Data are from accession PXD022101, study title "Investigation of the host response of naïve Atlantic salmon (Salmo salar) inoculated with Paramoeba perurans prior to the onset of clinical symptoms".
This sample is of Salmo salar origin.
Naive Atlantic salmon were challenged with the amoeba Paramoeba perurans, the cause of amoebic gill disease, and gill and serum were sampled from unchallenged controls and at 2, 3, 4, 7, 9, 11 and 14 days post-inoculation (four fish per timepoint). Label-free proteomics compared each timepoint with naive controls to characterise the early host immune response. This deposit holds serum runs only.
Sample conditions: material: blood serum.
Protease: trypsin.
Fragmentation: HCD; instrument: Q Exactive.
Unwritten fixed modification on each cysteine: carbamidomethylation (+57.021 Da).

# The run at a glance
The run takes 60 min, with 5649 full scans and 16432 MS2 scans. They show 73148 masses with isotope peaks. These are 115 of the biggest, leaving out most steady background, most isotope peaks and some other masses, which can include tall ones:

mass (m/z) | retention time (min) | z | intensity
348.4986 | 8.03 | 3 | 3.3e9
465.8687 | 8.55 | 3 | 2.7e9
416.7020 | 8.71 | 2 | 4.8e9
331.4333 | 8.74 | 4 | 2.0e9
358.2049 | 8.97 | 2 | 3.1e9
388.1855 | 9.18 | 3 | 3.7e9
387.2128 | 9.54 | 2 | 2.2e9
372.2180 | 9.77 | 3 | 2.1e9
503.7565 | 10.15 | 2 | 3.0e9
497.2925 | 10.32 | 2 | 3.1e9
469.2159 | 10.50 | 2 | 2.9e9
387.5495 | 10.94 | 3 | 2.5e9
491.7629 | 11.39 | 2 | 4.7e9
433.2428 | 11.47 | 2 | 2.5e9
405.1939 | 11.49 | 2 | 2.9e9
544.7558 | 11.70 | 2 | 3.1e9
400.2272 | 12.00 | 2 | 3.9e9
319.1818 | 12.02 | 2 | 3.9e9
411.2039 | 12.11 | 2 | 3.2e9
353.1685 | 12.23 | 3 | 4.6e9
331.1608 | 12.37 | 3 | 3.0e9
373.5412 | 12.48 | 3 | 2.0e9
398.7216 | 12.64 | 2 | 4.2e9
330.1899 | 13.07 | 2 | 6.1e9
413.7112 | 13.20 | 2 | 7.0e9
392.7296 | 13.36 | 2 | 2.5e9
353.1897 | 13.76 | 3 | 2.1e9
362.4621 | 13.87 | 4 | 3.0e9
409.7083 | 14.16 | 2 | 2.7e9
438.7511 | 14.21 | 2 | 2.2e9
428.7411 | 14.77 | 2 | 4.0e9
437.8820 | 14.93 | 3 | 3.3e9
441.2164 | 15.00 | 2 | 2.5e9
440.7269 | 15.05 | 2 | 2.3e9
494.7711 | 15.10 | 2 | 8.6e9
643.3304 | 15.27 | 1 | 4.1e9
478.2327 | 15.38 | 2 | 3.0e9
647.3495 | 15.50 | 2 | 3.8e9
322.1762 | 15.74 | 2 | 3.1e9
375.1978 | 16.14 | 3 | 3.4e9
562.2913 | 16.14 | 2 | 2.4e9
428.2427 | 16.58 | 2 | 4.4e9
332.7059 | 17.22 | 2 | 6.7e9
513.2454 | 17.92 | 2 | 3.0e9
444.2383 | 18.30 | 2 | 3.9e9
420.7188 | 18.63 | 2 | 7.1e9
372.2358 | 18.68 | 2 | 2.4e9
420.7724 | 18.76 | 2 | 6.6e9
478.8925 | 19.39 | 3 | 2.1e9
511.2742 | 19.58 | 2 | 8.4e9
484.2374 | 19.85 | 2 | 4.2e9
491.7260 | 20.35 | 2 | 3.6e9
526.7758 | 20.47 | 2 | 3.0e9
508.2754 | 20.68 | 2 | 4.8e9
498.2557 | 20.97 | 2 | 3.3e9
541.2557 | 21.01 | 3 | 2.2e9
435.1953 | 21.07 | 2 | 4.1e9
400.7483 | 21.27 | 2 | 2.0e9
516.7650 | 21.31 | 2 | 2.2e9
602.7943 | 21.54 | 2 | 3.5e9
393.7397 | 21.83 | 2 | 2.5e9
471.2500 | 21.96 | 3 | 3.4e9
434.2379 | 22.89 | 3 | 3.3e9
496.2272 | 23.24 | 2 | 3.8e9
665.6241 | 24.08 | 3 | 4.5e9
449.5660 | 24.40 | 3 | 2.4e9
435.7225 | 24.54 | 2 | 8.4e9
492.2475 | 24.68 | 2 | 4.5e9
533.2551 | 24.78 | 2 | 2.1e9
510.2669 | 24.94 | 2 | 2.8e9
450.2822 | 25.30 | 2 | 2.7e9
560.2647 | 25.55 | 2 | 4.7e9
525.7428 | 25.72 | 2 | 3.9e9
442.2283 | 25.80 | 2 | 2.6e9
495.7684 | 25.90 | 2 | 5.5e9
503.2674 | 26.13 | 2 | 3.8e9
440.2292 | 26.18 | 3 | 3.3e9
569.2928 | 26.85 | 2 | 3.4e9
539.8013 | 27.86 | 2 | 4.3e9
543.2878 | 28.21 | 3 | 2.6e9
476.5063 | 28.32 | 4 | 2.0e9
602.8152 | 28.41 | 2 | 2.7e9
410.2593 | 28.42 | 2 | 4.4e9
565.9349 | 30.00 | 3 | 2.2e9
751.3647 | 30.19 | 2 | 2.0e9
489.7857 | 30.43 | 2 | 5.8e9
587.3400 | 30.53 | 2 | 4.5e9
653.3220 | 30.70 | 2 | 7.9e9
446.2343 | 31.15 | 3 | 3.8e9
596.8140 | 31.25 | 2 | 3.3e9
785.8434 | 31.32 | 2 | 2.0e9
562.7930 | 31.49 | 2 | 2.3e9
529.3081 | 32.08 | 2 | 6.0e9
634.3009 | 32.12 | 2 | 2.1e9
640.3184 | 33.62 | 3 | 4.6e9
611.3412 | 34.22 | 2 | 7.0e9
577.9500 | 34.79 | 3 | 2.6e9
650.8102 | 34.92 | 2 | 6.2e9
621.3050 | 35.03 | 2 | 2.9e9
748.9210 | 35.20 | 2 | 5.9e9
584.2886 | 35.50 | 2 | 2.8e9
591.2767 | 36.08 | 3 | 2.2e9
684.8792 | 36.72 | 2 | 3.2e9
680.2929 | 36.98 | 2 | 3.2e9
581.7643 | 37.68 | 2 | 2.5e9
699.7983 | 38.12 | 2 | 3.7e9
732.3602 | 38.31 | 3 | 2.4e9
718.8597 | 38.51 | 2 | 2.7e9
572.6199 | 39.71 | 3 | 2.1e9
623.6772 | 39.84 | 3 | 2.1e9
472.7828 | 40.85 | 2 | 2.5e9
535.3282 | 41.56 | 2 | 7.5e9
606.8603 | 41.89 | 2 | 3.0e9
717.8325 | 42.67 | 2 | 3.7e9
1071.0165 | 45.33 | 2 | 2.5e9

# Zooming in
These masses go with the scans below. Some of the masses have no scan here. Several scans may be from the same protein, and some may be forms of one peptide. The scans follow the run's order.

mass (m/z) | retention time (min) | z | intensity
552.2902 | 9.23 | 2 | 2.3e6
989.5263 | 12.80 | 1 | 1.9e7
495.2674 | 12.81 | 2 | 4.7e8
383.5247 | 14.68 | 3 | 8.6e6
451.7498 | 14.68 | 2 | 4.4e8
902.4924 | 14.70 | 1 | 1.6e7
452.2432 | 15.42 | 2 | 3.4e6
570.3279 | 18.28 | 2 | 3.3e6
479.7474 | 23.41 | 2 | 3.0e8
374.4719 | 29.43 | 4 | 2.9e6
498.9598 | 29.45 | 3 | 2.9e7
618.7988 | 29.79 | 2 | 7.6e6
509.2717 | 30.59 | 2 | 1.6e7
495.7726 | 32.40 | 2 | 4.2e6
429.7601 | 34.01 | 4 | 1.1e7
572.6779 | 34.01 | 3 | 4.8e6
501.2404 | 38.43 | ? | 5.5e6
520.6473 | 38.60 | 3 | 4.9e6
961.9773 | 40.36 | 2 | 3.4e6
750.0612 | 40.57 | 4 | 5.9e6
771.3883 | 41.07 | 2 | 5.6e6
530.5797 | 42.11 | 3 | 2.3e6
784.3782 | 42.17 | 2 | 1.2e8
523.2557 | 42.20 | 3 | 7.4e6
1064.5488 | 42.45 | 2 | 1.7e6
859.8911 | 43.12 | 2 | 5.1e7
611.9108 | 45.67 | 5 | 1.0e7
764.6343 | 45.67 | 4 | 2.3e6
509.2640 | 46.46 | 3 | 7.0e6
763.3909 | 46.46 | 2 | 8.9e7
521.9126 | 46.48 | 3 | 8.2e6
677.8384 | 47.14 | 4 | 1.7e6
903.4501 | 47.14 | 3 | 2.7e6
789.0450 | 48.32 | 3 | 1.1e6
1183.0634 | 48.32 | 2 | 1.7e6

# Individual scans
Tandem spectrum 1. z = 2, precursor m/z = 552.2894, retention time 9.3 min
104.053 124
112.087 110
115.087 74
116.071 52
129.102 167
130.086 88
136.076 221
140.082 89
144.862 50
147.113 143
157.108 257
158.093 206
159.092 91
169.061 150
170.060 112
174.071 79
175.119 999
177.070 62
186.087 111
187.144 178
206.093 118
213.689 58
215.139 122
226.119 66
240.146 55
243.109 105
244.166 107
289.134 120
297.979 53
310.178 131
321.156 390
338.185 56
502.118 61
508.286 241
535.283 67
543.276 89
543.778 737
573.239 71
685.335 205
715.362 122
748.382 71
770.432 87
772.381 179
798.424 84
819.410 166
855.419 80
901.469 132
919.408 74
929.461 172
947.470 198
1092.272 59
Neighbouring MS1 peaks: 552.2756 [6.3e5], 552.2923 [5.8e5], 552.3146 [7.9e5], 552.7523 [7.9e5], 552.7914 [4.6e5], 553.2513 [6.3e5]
Possible peptides: {"RQASQNIMR": "near certain"}
Marked peaks: 104.05 [immonium M], 112.09 [immonium R-NH3], 157.11 [y1-H2O], 158.09 [y1-NH3], 175.12 [y1], 243.11 [internal-QN], 289.13 [y2-NH3], 543.28 [prec-H2O(2+)], 543.78 [prec-NH3(2+)], 685.34 [b6], 748.38 [y6], 798.42 [b7], 819.41 [y7], 901.47 [a8], 929.46 [b8], 947.47 [y8]

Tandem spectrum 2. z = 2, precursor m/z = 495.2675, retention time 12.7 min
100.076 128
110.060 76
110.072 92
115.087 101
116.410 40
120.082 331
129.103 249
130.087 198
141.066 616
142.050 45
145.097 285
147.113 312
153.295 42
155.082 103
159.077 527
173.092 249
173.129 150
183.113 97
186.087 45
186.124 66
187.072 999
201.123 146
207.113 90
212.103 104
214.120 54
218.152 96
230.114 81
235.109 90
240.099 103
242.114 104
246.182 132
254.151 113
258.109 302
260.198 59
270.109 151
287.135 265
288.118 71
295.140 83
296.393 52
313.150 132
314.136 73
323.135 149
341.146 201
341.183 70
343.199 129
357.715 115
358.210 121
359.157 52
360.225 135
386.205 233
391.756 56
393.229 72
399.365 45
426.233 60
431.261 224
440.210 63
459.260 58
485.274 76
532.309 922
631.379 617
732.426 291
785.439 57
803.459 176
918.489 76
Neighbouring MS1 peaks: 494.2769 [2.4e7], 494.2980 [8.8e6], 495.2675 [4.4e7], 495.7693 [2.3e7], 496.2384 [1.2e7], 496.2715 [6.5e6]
Possible peptides: {"ADATVTANVK": "near certain"}
Marked peaks: 129.10 [y1-H2O], 130.09 [y1-NH3], 145.10 [internal-AT-CO], 147.11 [y1], 155.08 [internal-AT-H2O], 159.08 [a2], 173.09 [internal-AT], 173.13 [internal-TV-CO], 183.11 [internal-TV-H2O], 186.09 [internal-AN], 186.12 [internal-NV-CO], 187.07 [b2], 201.12 [internal-TV], 214.12 [internal-NV], 230.11 [a3], 240.10 [b3-H2O], 246.18 [y2], 258.11 [b3], 270.11 [internal-DAT-H2O], 287.14 [internal-TAN], 288.12 [internal-DAT], 341.15 [b4-H2O], 343.20 [y3-NH3], 357.72 [y7-H2O(2+)], 359.16 [b4], 360.23 [y3], 386.21 [internal-VTAN], 393.23 [y8-H2O(2+)], 431.26 [y4], 440.21 [b5-H2O], 532.31 [y5], 631.38 [y6], 732.43 [y7], 803.46 [y8], 918.49 [y9]

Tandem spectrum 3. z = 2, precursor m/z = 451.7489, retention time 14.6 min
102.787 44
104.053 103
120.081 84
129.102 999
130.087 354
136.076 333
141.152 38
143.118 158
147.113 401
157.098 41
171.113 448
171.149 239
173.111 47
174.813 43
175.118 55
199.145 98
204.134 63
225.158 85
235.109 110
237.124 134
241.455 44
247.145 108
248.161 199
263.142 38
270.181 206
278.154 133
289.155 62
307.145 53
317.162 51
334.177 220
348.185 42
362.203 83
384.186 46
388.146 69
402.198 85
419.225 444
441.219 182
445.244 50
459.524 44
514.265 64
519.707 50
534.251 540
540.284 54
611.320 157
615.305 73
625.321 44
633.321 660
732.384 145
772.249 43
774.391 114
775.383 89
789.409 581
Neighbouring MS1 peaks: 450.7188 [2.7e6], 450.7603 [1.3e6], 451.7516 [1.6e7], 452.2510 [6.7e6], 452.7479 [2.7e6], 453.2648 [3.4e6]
Possible peptides: {"LGVVDGNTK": "near certain"}
Marked peaks: 129.10 [y1-H2O], 130.09 [y1-NH3], 143.12 [a2], 147.11 [y1], 157.10 [internal-GV], 171.11 [b2], 171.15 [internal-VV-CO], 199.15 [internal-VV], 248.16 [y2], 270.18 [b3], 317.16 [y6(2+)], 362.20 [y3], 388.15 [internal-DGNT], 402.20 [y4-NH3], 419.23 [y4], 534.25 [y5], 615.31 [y6-H2O], 633.32 [y6], 732.38 [y7], 789.41 [y8]

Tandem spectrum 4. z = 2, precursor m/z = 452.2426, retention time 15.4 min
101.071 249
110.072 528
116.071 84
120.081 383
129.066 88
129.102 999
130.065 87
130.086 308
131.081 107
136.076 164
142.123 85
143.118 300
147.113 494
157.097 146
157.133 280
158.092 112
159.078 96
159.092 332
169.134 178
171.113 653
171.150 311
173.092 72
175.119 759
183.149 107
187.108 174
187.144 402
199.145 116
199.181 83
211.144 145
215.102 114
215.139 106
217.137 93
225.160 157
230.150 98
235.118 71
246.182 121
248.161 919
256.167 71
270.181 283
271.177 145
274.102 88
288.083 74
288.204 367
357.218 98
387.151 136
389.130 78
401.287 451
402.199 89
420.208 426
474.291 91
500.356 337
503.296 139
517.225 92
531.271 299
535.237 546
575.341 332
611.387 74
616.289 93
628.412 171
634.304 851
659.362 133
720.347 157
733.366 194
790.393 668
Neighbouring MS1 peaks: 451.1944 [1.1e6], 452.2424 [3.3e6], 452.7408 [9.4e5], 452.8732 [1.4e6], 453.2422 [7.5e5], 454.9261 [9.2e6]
Relative to scan 3, the neutral mass is about 0.99 Da heavier. Shared peaks include scan 3's b2, b3, y1 and y2. Shifted by that mass: scan 3's y4 to 420.21, y5 to 535.24, y6 to 634.30, y7 to 733.37, y8 to 790.39.
Possible peptides: {"LGVVDGN(deam)TK": "near certain"}
Marked peaks: 129.10 [y1-H2O], 130.09 [y1-NH3], 143.12 [a2], 147.11 [y1], 171.11 [b2], 230.15 [y2-H2O], 248.16 [y2], 256.17 [internal-GVV], 270.18 [b3], 274.10 [internal-GN(deam)T], 288.08 [internal-DGN(deam)], 387.15 [internal-VDGN(deam)], 389.13 [internal-DGN(deam)T], 402.20 [y4-H2O], 420.21 [y4], 517.23 [y5-H2O], 535.24 [y5], 616.29 [y6-H2O], 634.30 [y6], 733.37 [y7], 790.39 [y8]

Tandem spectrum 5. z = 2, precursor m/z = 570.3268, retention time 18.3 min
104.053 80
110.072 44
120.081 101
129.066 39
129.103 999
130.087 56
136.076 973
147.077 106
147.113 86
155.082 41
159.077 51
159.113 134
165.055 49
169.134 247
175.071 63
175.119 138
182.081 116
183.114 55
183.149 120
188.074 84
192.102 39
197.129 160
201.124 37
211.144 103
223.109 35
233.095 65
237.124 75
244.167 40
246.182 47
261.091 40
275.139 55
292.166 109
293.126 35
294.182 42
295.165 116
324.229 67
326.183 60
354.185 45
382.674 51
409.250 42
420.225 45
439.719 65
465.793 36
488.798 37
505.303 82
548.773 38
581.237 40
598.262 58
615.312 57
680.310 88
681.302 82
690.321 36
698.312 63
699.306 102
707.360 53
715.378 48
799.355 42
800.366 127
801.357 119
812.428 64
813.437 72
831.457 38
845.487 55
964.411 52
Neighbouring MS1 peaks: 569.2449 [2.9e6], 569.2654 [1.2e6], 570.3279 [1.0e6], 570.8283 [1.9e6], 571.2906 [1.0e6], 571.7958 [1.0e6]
Possible peptides: {"YKQSKPILY": "likely"}
Marked peaks: 136.08 [immonium Y], 182.08 [y1], 275.14 [b2-NH3], 292.17 [b2], 295.17 [y2], 324.23 [internal-PIL], 420.23 [b3], 488.80 [y8(2+)], 505.30 [y4], 715.38 [b6-NH3], 831.46 [y7-NH3], 845.49 [b7]

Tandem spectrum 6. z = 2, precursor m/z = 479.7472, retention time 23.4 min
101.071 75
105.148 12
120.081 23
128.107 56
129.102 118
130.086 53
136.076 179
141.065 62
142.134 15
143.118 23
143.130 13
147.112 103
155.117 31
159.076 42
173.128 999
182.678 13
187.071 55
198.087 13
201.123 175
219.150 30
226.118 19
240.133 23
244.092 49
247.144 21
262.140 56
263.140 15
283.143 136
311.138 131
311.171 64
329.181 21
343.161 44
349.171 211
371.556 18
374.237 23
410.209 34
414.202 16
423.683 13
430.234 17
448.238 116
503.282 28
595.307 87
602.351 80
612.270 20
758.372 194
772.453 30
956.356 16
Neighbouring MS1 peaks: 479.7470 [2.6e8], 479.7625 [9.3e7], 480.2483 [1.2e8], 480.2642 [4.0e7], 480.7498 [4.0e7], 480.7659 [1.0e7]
Possible peptides: {"TVYFVSDK": "near certain"}
Marked peaks: 120.08 [immonium F], 129.10 [y1-H2O], 130.09 [y1-NH3], 136.08 [immonium Y], 147.11 [y1], 173.13 [a2], 201.12 [b2], 219.15 [internal-FV-CO], 247.14 [internal-FV], 262.14 [y2], 263.14 [internal-VY], 283.14 [internal-YF-CO], 311.14 [internal-YF], 349.17 [y3], 410.21 [internal-VYF], 430.23 [y4-H2O], 448.24 [y4], 595.31 [y5], 758.37 [y6]

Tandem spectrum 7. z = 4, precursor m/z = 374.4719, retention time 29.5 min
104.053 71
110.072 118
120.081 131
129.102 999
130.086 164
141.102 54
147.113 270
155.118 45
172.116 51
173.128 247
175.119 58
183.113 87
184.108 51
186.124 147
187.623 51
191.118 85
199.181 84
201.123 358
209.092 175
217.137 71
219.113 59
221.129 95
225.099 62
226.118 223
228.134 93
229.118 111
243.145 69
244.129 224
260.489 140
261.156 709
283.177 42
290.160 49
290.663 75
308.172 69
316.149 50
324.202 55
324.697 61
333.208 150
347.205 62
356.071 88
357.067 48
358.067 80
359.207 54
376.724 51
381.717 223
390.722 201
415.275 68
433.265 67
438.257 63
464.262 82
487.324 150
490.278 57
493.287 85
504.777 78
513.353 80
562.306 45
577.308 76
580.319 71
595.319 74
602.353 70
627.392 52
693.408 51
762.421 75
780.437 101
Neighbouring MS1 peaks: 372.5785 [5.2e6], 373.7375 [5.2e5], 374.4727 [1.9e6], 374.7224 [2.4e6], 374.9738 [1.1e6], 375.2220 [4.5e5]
Possible peptides: {"GKGIHSISIDLINK": "near certain"}
Marked peaks: 110.07 [immonium H], 129.10 [y1-H2O], 130.09 [y1-NH3], 147.11 [y1], 173.13 [internal-SI-CO], 183.11 [internal-SI-H2O], 186.12 [b2], 187.62 [y3(2+)], 201.12 [internal-SI], 225.10 [internal-HS], 226.12 [b3-NH3], 228.13 [internal-IN], 229.12 [internal-ID], 243.15 [b3], 244.13 [y2-NH3], 261.16 [y2], 290.66 [b6(2+)], 308.17 [internal-GIH], 316.15 [internal-SID], 347.21 [b7(2+)], 381.72 [b8-H2O(2+)], 390.72 [b8(2+)], 438.26 [b9-H2O(2+)], 487.32 [y4], 493.29 [b5], 504.78 [b10(2+)], 562.31 [b6-H2O], 580.32 [b6], 602.35 [y5], 693.41 [b7], 762.42 [b8-H2O], 780.44 [b8]

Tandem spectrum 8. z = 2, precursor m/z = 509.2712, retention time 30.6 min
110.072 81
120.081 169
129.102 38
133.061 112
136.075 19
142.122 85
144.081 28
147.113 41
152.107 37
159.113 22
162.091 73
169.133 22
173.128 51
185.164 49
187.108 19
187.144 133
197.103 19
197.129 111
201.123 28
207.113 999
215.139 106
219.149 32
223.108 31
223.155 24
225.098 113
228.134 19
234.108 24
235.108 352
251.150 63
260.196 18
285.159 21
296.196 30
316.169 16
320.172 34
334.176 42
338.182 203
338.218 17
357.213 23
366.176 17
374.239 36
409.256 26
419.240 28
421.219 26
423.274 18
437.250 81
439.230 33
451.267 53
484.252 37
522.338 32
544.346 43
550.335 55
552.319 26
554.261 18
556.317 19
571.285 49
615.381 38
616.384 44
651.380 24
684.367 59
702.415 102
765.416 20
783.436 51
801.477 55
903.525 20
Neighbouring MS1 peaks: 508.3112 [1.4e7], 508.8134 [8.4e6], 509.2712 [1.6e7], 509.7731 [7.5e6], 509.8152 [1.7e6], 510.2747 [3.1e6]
Possible peptides: {"SFVISHLTN": "near certain"}
Marked peaks: 110.07 [immonium H], 120.08 [immonium F], 133.06 [y1], 173.13 [internal-IS-CO], 187.14 [internal-LT-CO], 197.10 [internal-SH-CO], 197.13 [internal-LT-H2O], 201.12 [internal-IS], 207.11 [a2], 215.14 [internal-LT], 223.16 [internal-HL-CO], 225.10 [internal-SH], 234.11 [y2], 235.11 [b2], 251.15 [internal-HL], 316.17 [b3-H2O], 320.17 [internal-ISH-H2O], 334.18 [b3], 338.18 [internal-ISH], 437.25 [internal-VISH], 439.23 [internal-SHLT], 451.27 [internal-ISHL], 484.25 [y4], 554.26 [y5-NH3], 571.29 [y5], 684.37 [y6], 783.44 [y7]

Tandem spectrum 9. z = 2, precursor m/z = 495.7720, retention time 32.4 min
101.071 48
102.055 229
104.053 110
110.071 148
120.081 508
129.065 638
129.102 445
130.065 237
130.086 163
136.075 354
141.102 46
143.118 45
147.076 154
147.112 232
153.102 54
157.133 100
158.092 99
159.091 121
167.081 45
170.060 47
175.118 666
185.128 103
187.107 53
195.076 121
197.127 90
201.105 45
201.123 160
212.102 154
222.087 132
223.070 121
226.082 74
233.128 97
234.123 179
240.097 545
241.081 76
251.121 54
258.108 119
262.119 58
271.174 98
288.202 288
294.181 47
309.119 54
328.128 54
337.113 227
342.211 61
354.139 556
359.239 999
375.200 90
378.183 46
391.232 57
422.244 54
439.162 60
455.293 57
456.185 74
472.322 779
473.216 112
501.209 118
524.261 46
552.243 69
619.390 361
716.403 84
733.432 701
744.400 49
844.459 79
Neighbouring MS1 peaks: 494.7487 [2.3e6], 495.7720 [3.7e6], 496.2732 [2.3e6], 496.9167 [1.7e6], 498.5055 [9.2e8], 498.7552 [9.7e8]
Possible peptides: {"EQNFLALR": "near certain"}
Marked peaks: 101.07 [immonium Q], 102.06 [a1], 120.08 [immonium F], 157.13 [internal-LA-CO], 158.09 [y1-NH3], 175.12 [y1], 185.13 [internal-LA], 234.12 [internal-NF-CO], 240.10 [b2-H2O], 241.08 [b2-NH3], 258.11 [b2], 262.12 [internal-NF], 271.17 [y2-NH3], 288.20 [y2], 342.21 [y3-NH3], 354.14 [b3-H2O], 359.24 [y3], 375.20 [internal-NFL], 455.29 [y4-NH3], 472.32 [y4], 501.21 [b4-H2O], 619.39 [y5], 716.40 [y6-NH3], 733.43 [y6], 844.46 [y7-NH3]

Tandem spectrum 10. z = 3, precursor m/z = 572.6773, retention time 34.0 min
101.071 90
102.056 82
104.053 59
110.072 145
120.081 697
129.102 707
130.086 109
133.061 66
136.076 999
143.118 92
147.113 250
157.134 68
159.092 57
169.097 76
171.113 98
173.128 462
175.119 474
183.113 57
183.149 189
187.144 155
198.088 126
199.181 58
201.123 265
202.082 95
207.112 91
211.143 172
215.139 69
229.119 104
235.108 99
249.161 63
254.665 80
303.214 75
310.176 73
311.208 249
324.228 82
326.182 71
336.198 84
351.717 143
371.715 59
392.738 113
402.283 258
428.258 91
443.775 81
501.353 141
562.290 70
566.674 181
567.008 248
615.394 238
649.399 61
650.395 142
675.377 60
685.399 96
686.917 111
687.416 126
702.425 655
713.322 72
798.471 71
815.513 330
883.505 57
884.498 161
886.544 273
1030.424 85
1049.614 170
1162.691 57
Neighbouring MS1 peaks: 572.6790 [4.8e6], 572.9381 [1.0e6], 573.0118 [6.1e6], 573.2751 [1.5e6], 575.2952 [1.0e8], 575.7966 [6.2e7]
Possible peptides: {"QSKPILYALSNVVKR": "near certain"}
Marked peaks: 101.07 [a1], 136.08 [immonium Y], 173.13 [internal-LS-CO], 175.12 [y1], 183.11 [internal-LS-H2O], 183.15 [internal-PI-CO], 198.09 [b2-H2O], 201.12 [internal-LS], 202.08 [internal-SN], 207.11 [internal-YA-CO], 211.14 [internal-PI], 235.11 [internal-YA], 303.21 [y2], 324.23 [internal-PIL], 326.18 [b3-H2O], 351.72 [y6(2+)], 402.28 [y3], 443.78 [y8(2+)], 501.35 [y4], 566.67 [prec-H2O(3+)], 567.01 [prec-NH3(3+)], 615.39 [y5], 649.40 [b6-H2O], 650.40 [b6-NH3], 685.40 [y6-NH3], 686.92 [y12(2+)], 687.42 [y12(2+) 13C], 702.43 [y6], 798.47 [y7-NH3], 815.51 [y7], 883.51 [b8-H2O], 884.50 [b8-NH3], 886.54 [y8], 1049.61 [y9], 1162.69 [y10]

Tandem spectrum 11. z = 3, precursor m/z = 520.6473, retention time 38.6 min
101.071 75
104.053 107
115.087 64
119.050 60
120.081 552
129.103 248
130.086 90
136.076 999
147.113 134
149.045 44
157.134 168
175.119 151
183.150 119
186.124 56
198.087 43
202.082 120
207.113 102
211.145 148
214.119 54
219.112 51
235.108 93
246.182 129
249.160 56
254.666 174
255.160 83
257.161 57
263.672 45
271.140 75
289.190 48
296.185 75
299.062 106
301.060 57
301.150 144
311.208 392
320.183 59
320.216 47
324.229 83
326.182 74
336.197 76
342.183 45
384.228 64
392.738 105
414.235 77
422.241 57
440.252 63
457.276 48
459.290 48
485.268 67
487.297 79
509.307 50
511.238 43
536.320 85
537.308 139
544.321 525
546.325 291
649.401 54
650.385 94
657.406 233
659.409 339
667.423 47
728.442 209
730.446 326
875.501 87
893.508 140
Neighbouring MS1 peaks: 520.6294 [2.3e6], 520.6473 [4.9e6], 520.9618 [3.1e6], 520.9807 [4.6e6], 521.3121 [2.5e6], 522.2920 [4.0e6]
Relative to scan 10, this peptide measures about 156.09 Da lighter. Shifted by that mass: that scan's y6 to 546.33 (y5 here), y7 to 659.41 (y6 here), y8 to 730.45 (y7 here), y9 to 893.51 (y8 here).
Possible peptides: {"QSKPILYALSNVVK": "very likely"}
Marked peaks: 101.07 [a1], 129.10 [y1-H2O], 130.09 [y1-NH3], 136.08 [immonium Y], 147.11 [y1], 198.09 [b2-H2O], 246.18 [y2], 301.15 [internal-SNV], 324.23 [internal-PIL], 326.18 [b3-H2O], 414.24 [internal-LSNV], 459.29 [y4], 536.32 [b5-H2O], 537.31 [b5-NH3], 546.33 [y5], 649.40 [b6-H2O], 650.39 [b6-NH3], 659.41 [y6], 730.45 [y7], 875.50 [y8-H2O], 893.51 [y8]

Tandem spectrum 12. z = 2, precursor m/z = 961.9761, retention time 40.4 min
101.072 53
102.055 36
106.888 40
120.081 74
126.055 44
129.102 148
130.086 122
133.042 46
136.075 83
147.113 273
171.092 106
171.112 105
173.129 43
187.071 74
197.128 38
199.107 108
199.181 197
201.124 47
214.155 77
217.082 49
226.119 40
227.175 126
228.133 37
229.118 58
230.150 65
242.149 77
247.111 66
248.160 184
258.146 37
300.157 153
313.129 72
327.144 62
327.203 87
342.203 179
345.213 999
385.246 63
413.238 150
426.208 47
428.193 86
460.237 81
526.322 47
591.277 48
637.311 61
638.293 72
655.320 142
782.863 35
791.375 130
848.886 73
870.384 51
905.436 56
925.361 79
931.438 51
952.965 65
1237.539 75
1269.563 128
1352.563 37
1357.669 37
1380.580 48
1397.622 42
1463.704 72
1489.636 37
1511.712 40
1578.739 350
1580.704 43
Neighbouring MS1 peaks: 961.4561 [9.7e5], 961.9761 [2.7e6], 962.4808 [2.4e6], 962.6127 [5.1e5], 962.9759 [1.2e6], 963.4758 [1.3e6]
Possible peptides: {"ILDALQGNEVGTVMDPTK and a sodium ion in place of a proton (+21.982 Da), position not fixed by the fragments": "very likely"}
Marked peaks: 101.07 [immonium Q], 129.10 [y1-H2O], 130.09 [y1-NH3], 147.11 [y1], 171.11 [internal-PT-CO], 173.13 [internal-TV-CO], 187.07 [internal-DA], 199.11 [internal-PT], 199.18 [a2], 201.12 [internal-TV], 214.16 [internal-LQ-CO], 227.18 [b2], 229.12 [internal-LD], 230.15 [y2-H2O], 242.15 [internal-LQ], 248.16 [y2], 258.15 [internal-VGT], 300.16 [internal-LDA], 327.20 [y3-H2O], 342.20 [b3], 345.21 [y3], 385.25 [a4], 413.24 [b4], 460.24 [y4], 526.32 [b5], 591.28 [y5], 782.86 [y15-NH3(2+)], 791.38 [y15(2+)], 848.89 [y16(2+)], 905.44 [y17(2+)], 952.97 [prec-H2O(2+)], 1269.56 [y12], 1380.58 [y13-NH3], 1397.62 [y13], 1463.70 [b14], 1578.74 [b15]

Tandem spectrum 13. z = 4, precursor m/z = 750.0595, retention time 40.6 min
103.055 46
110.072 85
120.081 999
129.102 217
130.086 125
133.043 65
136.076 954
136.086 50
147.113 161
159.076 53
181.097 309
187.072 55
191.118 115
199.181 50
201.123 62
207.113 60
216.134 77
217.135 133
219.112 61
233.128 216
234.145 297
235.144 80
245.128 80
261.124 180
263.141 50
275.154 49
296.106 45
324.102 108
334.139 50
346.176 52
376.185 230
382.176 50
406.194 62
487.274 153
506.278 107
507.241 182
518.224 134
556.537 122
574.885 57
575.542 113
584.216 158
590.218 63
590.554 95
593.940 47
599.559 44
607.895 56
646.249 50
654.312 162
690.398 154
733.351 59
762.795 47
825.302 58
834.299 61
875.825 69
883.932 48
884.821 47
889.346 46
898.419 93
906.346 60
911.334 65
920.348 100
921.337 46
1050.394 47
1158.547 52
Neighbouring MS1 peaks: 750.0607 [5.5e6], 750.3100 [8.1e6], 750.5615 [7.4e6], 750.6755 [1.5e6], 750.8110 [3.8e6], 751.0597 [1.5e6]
Possible peptides: {"YCTTLQYSDASSHDTAPYFPFTGDSK with a calcium ion in place of two protons (+37.947 Da); the site is not settled": "toss-up"}
Marked peaks: 110.07 [immonium H], 120.08 [immonium F], 129.10 [y1-H2O], 130.09 [y1-NH3], 133.04 [immonium C(cam)], 136.08 [immonium Y], 147.11 [y1], 159.08 [internal-AS], 187.07 [internal-DA], 216.13 [y2-H2O], 217.14 [internal-FP-CO], 233.13 [internal-PY-CO], 234.15 [y2], 245.13 [internal-FP], 261.12 [internal-PY], 296.11 [a2], 324.10 [b2], 346.18 [internal-PFT], 376.19 [y7(2+)], 406.19 [y4], 507.24 [y5], 518.22 [internal-PFTGD], 654.31 [y6], 733.35 [y7-H2O], 825.30 [b14-H2O(2+)], 834.30 [b14(2+)], 875.83 [b15-H2O(2+)], 884.82 [b15(2+)], 889.35 [y16-NH3(2+)], 898.42 [y8], 911.33 [b16-H2O(2+)], 920.35 [b16(2+)], 1050.39 [b18(2+)], 1158.55 [y10]

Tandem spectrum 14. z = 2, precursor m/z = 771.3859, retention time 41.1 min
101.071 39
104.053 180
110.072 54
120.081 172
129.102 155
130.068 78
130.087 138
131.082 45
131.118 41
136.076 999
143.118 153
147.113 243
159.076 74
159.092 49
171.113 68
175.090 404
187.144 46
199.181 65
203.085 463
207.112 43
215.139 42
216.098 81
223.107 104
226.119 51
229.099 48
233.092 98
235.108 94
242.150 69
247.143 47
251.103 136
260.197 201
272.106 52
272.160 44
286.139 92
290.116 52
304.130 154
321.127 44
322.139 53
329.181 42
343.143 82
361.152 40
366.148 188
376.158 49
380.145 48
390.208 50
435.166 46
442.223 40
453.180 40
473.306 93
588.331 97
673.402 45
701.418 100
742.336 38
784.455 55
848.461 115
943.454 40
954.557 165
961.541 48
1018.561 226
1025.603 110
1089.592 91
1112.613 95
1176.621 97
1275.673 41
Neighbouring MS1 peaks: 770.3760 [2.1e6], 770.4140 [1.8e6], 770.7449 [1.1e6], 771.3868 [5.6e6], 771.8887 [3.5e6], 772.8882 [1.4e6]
Possible peptides: {"MAYSAGLM(ox)IDNVLK": "near certain"}
Marked peaks: 104.05 [immonium M], 129.10 [y1-H2O], 130.09 [y1-NH3], 131.08 [internal-SA-CO], 136.08 [immonium Y], 143.12 [internal-GL-CO], 147.11 [y1], 159.08 [internal-SA], 171.11 [internal-GL], 175.09 [a2], 203.09 [b2], 207.11 [internal-AY-CO], 216.10 [internal-SAG], 223.11 [internal-YS-CO], 233.09 [internal-YS-H2O], 235.11 [internal-AY], 242.15 [internal-AGL], 251.10 [internal-YS], 260.20 [y2], 304.13 [internal-AYS-H2O], 322.14 [internal-AYS], 329.18 [internal-SAGL], 366.15 [b3], 435.17 [b4-H2O], 453.18 [b4], 473.31 [y4], 588.33 [y5], 701.42 [y6], 784.46 [y7-CH4SO], 848.46 [y7], 954.56 [y9-CH4SO], 961.54 [y8], 1018.56 [y9], 1025.60 [y10-CH4SO], 1089.59 [y10], 1176.62 [y11]

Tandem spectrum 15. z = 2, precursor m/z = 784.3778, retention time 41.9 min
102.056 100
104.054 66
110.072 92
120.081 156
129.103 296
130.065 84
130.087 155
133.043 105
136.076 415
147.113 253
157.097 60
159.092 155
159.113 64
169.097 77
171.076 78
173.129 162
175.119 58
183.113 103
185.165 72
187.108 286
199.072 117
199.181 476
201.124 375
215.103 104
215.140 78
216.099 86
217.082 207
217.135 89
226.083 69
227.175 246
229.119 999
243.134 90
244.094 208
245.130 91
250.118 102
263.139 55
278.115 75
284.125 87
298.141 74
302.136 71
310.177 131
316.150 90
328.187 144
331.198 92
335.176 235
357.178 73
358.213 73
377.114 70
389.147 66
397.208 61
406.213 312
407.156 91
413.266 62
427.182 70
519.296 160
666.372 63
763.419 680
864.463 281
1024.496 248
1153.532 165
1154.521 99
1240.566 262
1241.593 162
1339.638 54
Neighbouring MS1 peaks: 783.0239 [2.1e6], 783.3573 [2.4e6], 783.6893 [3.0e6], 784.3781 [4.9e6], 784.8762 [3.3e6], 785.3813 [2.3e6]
Possible peptides: {"IDVSECTPFLAGMK": "near certain"}
Marked peaks: 102.06 [immonium E], 104.05 [immonium M], 120.08 [immonium F], 129.10 [y1-H2O], 130.09 [y1-NH3], 133.04 [immonium C(cam)], 147.11 [y1], 159.11 [internal-VS-CO], 169.10 [internal-VS-H2O], 187.11 [internal-VS], 199.07 [internal-SE-H2O], 201.12 [a2], 215.10 [internal-DV], 217.08 [internal-SE], 217.14 [internal-PF-CO], 229.12 [b2], 245.13 [internal-PF], 284.13 [internal-DVS-H2O], 298.14 [internal-VSE-H2O], 302.14 [internal-DVS], 310.18 [b3-H2O], 316.15 [internal-VSE], 328.19 [b3], 335.18 [y3], 358.21 [internal-PFL], 377.11 [internal-SEC], 397.21 [b4-H2O], 406.21 [y4], 519.30 [y5], 666.37 [y6], 763.42 [y7], 864.46 [y8], 1024.50 [y9], 1153.53 [y10], 1240.57 [y11], 1339.64 [y12]

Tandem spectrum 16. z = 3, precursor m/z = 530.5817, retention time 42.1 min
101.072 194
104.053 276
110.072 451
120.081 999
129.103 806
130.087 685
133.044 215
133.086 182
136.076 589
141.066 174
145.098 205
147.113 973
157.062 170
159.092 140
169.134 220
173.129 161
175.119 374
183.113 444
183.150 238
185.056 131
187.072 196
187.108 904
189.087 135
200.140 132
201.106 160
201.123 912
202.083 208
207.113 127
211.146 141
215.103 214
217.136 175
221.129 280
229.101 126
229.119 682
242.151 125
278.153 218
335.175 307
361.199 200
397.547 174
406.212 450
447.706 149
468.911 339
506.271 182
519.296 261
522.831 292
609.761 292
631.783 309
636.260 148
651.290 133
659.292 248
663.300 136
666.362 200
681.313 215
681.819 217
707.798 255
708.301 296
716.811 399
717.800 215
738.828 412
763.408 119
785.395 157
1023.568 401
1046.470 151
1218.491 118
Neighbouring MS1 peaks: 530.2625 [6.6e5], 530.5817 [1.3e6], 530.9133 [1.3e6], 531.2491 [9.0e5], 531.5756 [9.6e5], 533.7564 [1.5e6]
Possible peptides: no confident match

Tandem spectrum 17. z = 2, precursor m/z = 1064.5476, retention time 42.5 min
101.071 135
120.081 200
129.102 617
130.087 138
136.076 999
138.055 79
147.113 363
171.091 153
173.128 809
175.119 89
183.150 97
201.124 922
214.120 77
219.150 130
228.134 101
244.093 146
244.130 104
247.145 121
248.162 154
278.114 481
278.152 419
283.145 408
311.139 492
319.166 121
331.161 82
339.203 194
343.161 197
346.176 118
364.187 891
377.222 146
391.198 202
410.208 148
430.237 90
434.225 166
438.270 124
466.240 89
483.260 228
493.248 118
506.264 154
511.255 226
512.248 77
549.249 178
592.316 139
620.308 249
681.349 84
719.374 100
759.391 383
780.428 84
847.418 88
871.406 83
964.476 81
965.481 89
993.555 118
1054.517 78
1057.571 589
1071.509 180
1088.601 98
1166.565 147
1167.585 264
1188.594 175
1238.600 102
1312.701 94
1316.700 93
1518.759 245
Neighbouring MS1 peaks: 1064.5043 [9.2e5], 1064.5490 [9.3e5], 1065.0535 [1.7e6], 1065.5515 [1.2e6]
Relative to scan 6, the neutral mass is about 1169.60 Da heavier. The peaks in common include that scan's b2 and y1. Shifted by that mass: scan 6's y3 to 1518.76 (y13 here).
Possible peptides: {"TVYFVSDKMPLQVNEVMK": "near certain"}
Marked peaks: 101.07 [immonium Q], 120.08 [immonium F], 129.10 [y1-H2O], 130.09 [y1-NH3], 136.08 [immonium Y], 147.11 [y1], 173.13 [a2], 201.12 [b2], 214.12 [internal-VN], 219.15 [internal-FV-CO], 228.13 [internal-QV], 244.09 [internal-NE], 244.13 [internal-DK], 247.15 [internal-FV], 278.15 [y2], 283.15 [internal-YF-CO], 311.14 [internal-YF], 331.16 [internal-SDK], 339.20 [internal-PLQ], 343.16 [internal-VNE], 346.18 [b3-H2O], 364.19 [b3], 377.22 [y3], 410.21 [internal-VYF], 438.27 [internal-PLQV], 483.26 [a4], 493.25 [b4-H2O], 506.26 [y4], 511.26 [b4], 592.32 [b5-H2O], 620.31 [y5], 719.37 [y6], 847.42 [y7], 964.48 [y16(2+)], 1057.57 [y9], 1071.51 [b9], 1188.59 [y10], 1316.70 [y11], 1518.76 [y13]

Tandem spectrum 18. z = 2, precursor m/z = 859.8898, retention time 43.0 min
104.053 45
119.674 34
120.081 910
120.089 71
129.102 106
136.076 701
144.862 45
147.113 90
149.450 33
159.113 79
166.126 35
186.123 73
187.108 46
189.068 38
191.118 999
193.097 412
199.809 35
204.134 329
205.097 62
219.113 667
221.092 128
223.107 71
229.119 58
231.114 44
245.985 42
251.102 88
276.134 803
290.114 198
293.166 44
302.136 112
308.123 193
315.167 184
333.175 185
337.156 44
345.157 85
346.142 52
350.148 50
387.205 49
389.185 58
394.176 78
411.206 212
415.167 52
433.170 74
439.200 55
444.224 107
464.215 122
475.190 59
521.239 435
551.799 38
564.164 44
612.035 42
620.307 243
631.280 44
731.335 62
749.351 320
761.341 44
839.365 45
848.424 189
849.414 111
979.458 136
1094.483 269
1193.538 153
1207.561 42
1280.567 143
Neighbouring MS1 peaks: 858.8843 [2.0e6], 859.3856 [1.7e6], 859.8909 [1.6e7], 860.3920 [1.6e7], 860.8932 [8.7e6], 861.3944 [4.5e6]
Possible peptides: {"AFGYSVDMVEVGMEGK": "near certain"}
Marked peaks: 104.05 [immonium M], 120.08 [immonium F], 129.10 [y1-H2O], 136.08 [immonium Y], 147.11 [y1], 186.12 [y2-H2O], 187.11 [y2-NH3], 189.07 [internal-GM], 191.12 [a2], 193.10 [internal-GY-CO], 204.13 [y2], 205.10 [internal-FG], 219.11 [b2], 221.09 [internal-GY], 223.11 [internal-YS-CO], 229.12 [internal-VE], 251.10 [internal-YS], 276.13 [b3], 290.11 [internal-GYS-H2O], 302.14 [internal-SVD], 308.12 [internal-GYS], 315.17 [y3-H2O], 333.18 [y3], 346.14 [internal-VDM], 411.21 [a4], 439.20 [b4], 464.22 [y4], 521.24 [y5], 620.31 [y6], 731.34 [y7-H2O], 749.35 [y7], 848.42 [y8], 979.46 [y9], 1094.48 [y10]

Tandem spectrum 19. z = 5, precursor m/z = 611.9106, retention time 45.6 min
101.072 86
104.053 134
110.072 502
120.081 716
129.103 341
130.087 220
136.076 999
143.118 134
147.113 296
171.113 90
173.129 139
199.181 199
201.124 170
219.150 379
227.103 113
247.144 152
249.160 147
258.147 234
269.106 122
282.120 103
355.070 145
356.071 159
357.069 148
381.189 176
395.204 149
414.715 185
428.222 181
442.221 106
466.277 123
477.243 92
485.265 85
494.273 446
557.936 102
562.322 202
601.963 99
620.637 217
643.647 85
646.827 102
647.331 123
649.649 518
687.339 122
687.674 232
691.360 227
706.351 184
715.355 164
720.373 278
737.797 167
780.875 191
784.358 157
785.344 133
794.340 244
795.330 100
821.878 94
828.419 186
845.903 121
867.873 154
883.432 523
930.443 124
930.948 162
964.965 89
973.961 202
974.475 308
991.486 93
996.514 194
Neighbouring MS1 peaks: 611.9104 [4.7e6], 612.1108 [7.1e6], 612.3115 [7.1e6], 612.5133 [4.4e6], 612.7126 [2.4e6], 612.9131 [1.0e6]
Possible peptides: {"VGSHIPEYLLSGLEMHTSLYHESGLSAK": "near certain"}
Marked peaks: 104.05 [immonium M], 110.07 [immonium H], 129.10 [a2], 130.09 [y1-NH3], 136.08 [immonium Y], 143.12 [internal-GL-CO], 147.11 [y1], 171.11 [internal-GL], 201.12 [y2-NH3], 227.10 [internal-PE], 258.15 [internal-LSG], 269.11 [internal-MH], 282.12 [internal-GSH], 381.19 [b4], 395.20 [internal-GSHI], 414.72 [y8(2+)], 442.22 [b8(2+)], 466.28 [a5], 477.24 [y13(3+)], 494.27 [b5], 562.32 [y6], 620.64 [y17(3+)], 646.83 [y12(2+)], 647.33 [y12(2+) 13C], 649.65 [y18(3+)], 687.34 [y19(3+)], 687.67 [y19(3+) 13C], 691.36 [y7], 706.35 [y13-H2O(2+)], 715.36 [y13(2+)], 720.37 [b7], 780.88 [y14(2+)], 828.42 [y8], 883.43 [b8], 930.44 [y17(2+)], 930.95 [y17(2+) 13C], 964.97 [y18-H2O(2+)], 973.96 [y18(2+)], 991.49 [y9], 996.51 [b9]

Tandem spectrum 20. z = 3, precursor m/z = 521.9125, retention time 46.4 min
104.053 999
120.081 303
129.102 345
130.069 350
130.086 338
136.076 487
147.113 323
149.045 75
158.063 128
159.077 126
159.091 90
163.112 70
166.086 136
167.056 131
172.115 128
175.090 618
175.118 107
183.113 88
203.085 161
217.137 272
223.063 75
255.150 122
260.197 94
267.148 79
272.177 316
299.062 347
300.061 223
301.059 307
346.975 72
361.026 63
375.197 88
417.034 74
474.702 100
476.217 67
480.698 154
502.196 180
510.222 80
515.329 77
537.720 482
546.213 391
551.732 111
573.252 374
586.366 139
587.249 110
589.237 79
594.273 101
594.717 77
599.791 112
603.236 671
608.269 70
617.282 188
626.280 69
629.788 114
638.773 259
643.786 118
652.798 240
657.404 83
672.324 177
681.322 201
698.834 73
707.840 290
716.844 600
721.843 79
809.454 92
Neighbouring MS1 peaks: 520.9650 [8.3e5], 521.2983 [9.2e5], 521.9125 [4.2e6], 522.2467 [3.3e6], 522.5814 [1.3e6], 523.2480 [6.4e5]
Possible peptides: {"MAYSAGLMIDNVLK with a calcium ion in place of two protons (+37.947 Da); the site is not settled": "toss-up"}
Marked peaks: 104.05 [immonium M], 129.10 [y1-H2O], 130.09 [y1-NH3], 136.08 [immonium Y], 147.11 [y1], 175.09 [a2], 203.09 [b2], 260.20 [y2], 599.79 [y11(2+)], 608.27 [y5-H2O], 626.28 [y5], 672.32 [y12-H2O(2+)], 681.32 [y12(2+)], 707.84 [y13-H2O(2+)], 716.84 [y13(2+)]

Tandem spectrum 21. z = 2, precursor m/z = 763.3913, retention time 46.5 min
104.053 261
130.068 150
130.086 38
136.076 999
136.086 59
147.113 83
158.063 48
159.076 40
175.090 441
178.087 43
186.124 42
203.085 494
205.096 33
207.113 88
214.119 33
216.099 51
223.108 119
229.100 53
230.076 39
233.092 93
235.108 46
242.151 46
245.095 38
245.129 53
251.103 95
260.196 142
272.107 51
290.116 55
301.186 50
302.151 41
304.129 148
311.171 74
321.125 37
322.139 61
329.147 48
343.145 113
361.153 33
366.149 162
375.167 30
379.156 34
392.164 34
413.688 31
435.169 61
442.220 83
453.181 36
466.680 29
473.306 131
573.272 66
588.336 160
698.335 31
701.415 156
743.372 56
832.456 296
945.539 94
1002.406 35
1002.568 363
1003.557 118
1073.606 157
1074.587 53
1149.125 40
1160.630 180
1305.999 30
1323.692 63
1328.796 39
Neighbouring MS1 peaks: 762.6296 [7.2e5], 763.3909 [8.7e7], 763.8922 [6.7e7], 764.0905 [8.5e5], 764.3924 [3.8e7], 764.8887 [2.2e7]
Compared with scan 14, this peptide measures about 15.99 Da lighter. The peaks in common include scan 14's b2, b3, b4, y1, y2, y4, y5 and y6. Moved by the same mass: that scan's y7 to 832.46, y8 to 945.54, y9 to 1002.57, y10 to 1073.61, y11 to 1160.63.
Possible peptides: {"MAYSAGLMIDNVLK": "near certain"}
Marked peaks: 104.05 [immonium M], 130.09 [y1-NH3], 136.08 [immonium Y], 147.11 [y1], 159.08 [internal-SA], 175.09 [a2], 186.12 [internal-NV-CO], 203.09 [b2], 207.11 [internal-AY-CO], 214.12 [internal-NV], 216.10 [internal-SAG], 223.11 [internal-YS-CO], 230.08 [internal-DN], 233.09 [internal-YS-H2O], 235.11 [internal-AY], 242.15 [internal-AGL], 245.13 [internal-LM], 251.10 [internal-YS], 260.20 [y2], 302.15 [internal-GLM], 304.13 [internal-AYS-H2O], 322.14 [internal-AYS], 329.15 [internal-DNV], 366.15 [b3], 435.17 [b4-H2O], 453.18 [b4], 473.31 [y4], 588.34 [y5], 701.42 [y6], 832.46 [y7], 945.54 [y8], 1002.57 [y9], 1073.61 [y10], 1160.63 [y11], 1323.69 [y12]

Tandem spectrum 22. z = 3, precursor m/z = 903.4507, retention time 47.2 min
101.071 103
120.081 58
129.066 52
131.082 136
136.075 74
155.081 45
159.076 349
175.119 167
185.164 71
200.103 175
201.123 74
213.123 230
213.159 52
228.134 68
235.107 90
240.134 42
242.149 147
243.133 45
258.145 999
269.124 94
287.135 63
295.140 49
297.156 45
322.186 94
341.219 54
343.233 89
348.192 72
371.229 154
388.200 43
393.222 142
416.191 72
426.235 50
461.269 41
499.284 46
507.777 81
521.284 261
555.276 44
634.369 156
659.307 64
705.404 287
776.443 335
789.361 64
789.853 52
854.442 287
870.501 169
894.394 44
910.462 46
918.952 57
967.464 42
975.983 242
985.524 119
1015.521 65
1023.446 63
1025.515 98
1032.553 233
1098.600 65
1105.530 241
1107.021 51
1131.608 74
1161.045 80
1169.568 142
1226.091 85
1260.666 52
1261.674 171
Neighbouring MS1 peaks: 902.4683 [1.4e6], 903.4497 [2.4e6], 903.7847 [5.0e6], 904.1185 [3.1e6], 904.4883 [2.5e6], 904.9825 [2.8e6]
Possible peptides: {"SAVIQCVNEPGASLEVQQAAIQAFR and a sodium ion in place of a proton (+21.982 Da), position not fixed by the fragments": "very likely"}
Marked peaks: 101.07 [immonium Q], 120.08 [immonium F], 129.07 [internal-GA], 131.08 [a2], 155.08 [internal-PG], 159.08 [b2], 175.12 [y1], 185.16 [internal-VI-CO], 200.10 [internal-QA], 201.12 [internal-SL], 213.16 [internal-VI], 228.13 [internal-VQ], 240.13 [b3-H2O], 242.15 [internal-IQ], 243.13 [internal-LE], 258.15 [b3], 322.19 [y2], 341.22 [internal-VIQ], 343.23 [a4], 371.23 [b4], 393.22 [y3], 426.24 [internal-PGASL], 499.28 [b5], 521.28 [y4], 555.28 [internal-PGASLE], 634.37 [y5], 659.31 [b6], 705.40 [y6], 776.44 [y7], 910.46 [y17-NH3(2+)], 918.95 [y17(2+)], 967.46 [y18-NH3(2+)], 975.98 [y18(2+)], 1015.52 [y9-NH3], 1023.45 [b9], 1025.52 [y19(2+)], 1032.55 [y9], 1105.53 [y20(2+)], 1131.61 [y10], 1161.05 [y21-NH3(2+)], 1169.57 [y21(2+)], 1226.09 [y22(2+)], 1260.67 [y11]

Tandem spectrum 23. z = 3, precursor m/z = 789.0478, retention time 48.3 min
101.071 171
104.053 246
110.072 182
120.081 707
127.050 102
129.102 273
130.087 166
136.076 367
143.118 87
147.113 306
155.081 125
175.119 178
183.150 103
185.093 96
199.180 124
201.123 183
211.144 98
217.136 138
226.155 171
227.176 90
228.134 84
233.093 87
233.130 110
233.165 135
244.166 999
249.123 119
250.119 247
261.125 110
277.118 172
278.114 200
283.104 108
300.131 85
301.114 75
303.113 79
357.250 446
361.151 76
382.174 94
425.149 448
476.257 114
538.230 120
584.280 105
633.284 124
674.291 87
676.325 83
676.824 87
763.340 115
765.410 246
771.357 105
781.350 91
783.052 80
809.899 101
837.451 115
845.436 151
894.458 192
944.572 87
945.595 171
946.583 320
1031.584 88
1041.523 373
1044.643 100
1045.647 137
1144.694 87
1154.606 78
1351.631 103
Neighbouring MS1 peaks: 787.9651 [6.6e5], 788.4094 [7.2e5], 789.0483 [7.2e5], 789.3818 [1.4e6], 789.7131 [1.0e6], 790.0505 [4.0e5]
Possible peptides: {"NYM(ox)IGSVQGNMLFEGTSYLPK": "near certain"}
Marked peaks: 101.07 [immonium Q], 104.05 [immonium M], 120.08 [immonium F], 129.10 [y1-H2O], 130.09 [y1-NH3], 136.08 [immonium Y], 147.11 [y1], 183.15 [internal-LP-CO], 211.14 [internal-LP], 226.16 [y2-H2O], 228.13 [internal-VQ], 233.13 [internal-M(ox)I-CO], 244.17 [y2], 249.12 [internal-FE-CO], 250.12 [a2], 261.13 [internal-M(ox)I], 277.12 [internal-FE], 278.11 [b2], 300.13 [internal-QGN], 303.11 [internal-GNM], 357.25 [y3], 361.15 [b3-CH4SO], 425.15 [b3], 538.23 [b4], 763.34 [b7-H2O], 765.41 [y7], 781.35 [b7], 783.05 [prec-H2O(3+)], 894.46 [y8], 1041.52 [y9], 1154.61 [y10]

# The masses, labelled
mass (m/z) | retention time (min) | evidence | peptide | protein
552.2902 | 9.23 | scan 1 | RQASQNIMR | apobb.1
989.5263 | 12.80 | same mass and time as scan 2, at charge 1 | ADATVTANVK | apobb.1
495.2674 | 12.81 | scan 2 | ADATVTANVK | apobb.1
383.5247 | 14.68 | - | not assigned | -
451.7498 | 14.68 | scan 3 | LGVVDGNTK | apobb.1
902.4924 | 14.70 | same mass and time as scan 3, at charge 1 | LGVVDGNTK | apobb.1
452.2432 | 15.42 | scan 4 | LGVVDGN(deam)TK | apobb.1
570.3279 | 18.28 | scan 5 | YKQSKPILY (uncertain) | apobb.1, if the peptide is right
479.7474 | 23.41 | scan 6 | TVYFVSDK | apobb.1
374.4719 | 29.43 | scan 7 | GKGIHSISIDLINK | apobb.1
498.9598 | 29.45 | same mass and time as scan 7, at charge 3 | GKGIHSISIDLINK | apobb.1
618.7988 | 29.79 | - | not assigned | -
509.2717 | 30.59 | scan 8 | SFVISHLTN | apobb.1
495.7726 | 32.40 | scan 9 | EQNFLALR | apobb.1
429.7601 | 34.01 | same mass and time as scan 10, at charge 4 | QSKPILYALSNVVKR | apobb.1
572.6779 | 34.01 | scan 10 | QSKPILYALSNVVKR | apobb.1
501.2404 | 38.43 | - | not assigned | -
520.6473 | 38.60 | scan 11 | QSKPILYALSNVVK | apobb.1
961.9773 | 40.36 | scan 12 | ILDALQGNEVGTVMDPTK with a sodium ion in place of a proton (+21.982 Da) (unlocalised) | apobb.1
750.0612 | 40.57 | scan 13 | YCTTLQYSDASSHDTAPYFPFTGDSK and a calcium ion in place of two protons (+37.947 Da), position not fixed by the fragments (only a guess) | apobb.1, if the peptide is right
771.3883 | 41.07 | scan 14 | MAYSAGLM(ox)IDNVLK | apobb.1
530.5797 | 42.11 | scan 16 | not assigned | -
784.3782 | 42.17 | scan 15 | IDVSECTPFLAGMK | apobb.1
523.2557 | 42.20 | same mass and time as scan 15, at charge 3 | IDVSECTPFLAGMK | apobb.1
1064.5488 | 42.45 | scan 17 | TVYFVSDKMPLQVNEVMK | apobb.1
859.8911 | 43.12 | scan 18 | AFGYSVDMVEVGMEGK | apobb.1
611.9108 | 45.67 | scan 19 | VGSHIPEYLLSGLEMHTSLYHESGLSAK | apobb.1
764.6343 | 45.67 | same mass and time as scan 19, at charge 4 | VGSHIPEYLLSGLEMHTSLYHESGLSAK | apobb.1
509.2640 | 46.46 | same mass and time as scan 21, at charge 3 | MAYSAGLMIDNVLK | apobb.1
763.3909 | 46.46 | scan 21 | MAYSAGLMIDNVLK | apobb.1
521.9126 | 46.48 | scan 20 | MAYSAGLMIDNVLK with a calcium ion in place of two protons (+37.947 Da); the site is not settled (only a guess) | apobb.1, if the peptide is right
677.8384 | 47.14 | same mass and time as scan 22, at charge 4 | SAVIQCVNEPGASLEVQQAAIQAFR plus a sodium ion in place of a proton (+21.982 Da), site not determined | apobb.1
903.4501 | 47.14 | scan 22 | SAVIQCVNEPGASLEVQQAAIQAFR + a sodium ion in place of a proton (+21.982 Da) (site open) | apobb.1
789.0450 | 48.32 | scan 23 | NYM(ox)IGSVQGNMLFEGTSYLPK | apobb.1
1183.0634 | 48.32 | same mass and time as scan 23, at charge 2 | NYM(ox)IGSVQGNMLFEGTSYLPK | apobb.1

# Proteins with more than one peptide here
- Scans 1, 2, 3, 4, 6, 7, 8, 9, 10, 11, 12, 14, 15, 17, 18, 19, 21, 22 and 23: 17 peptides of Apolipoprotein B-100 isoform X1 (apobb.1, A0A1S3M8X5). These scans cover residues 423-437, 468-475, 493-517, 576-584, 600-617, 621-641, 651-666, 689-706, 719-727, 770-783, 861-888, 935-948, 1054-1076 and 1108-1117 of its 3630 residues. Scans 5, 13 and 20 may belong here too.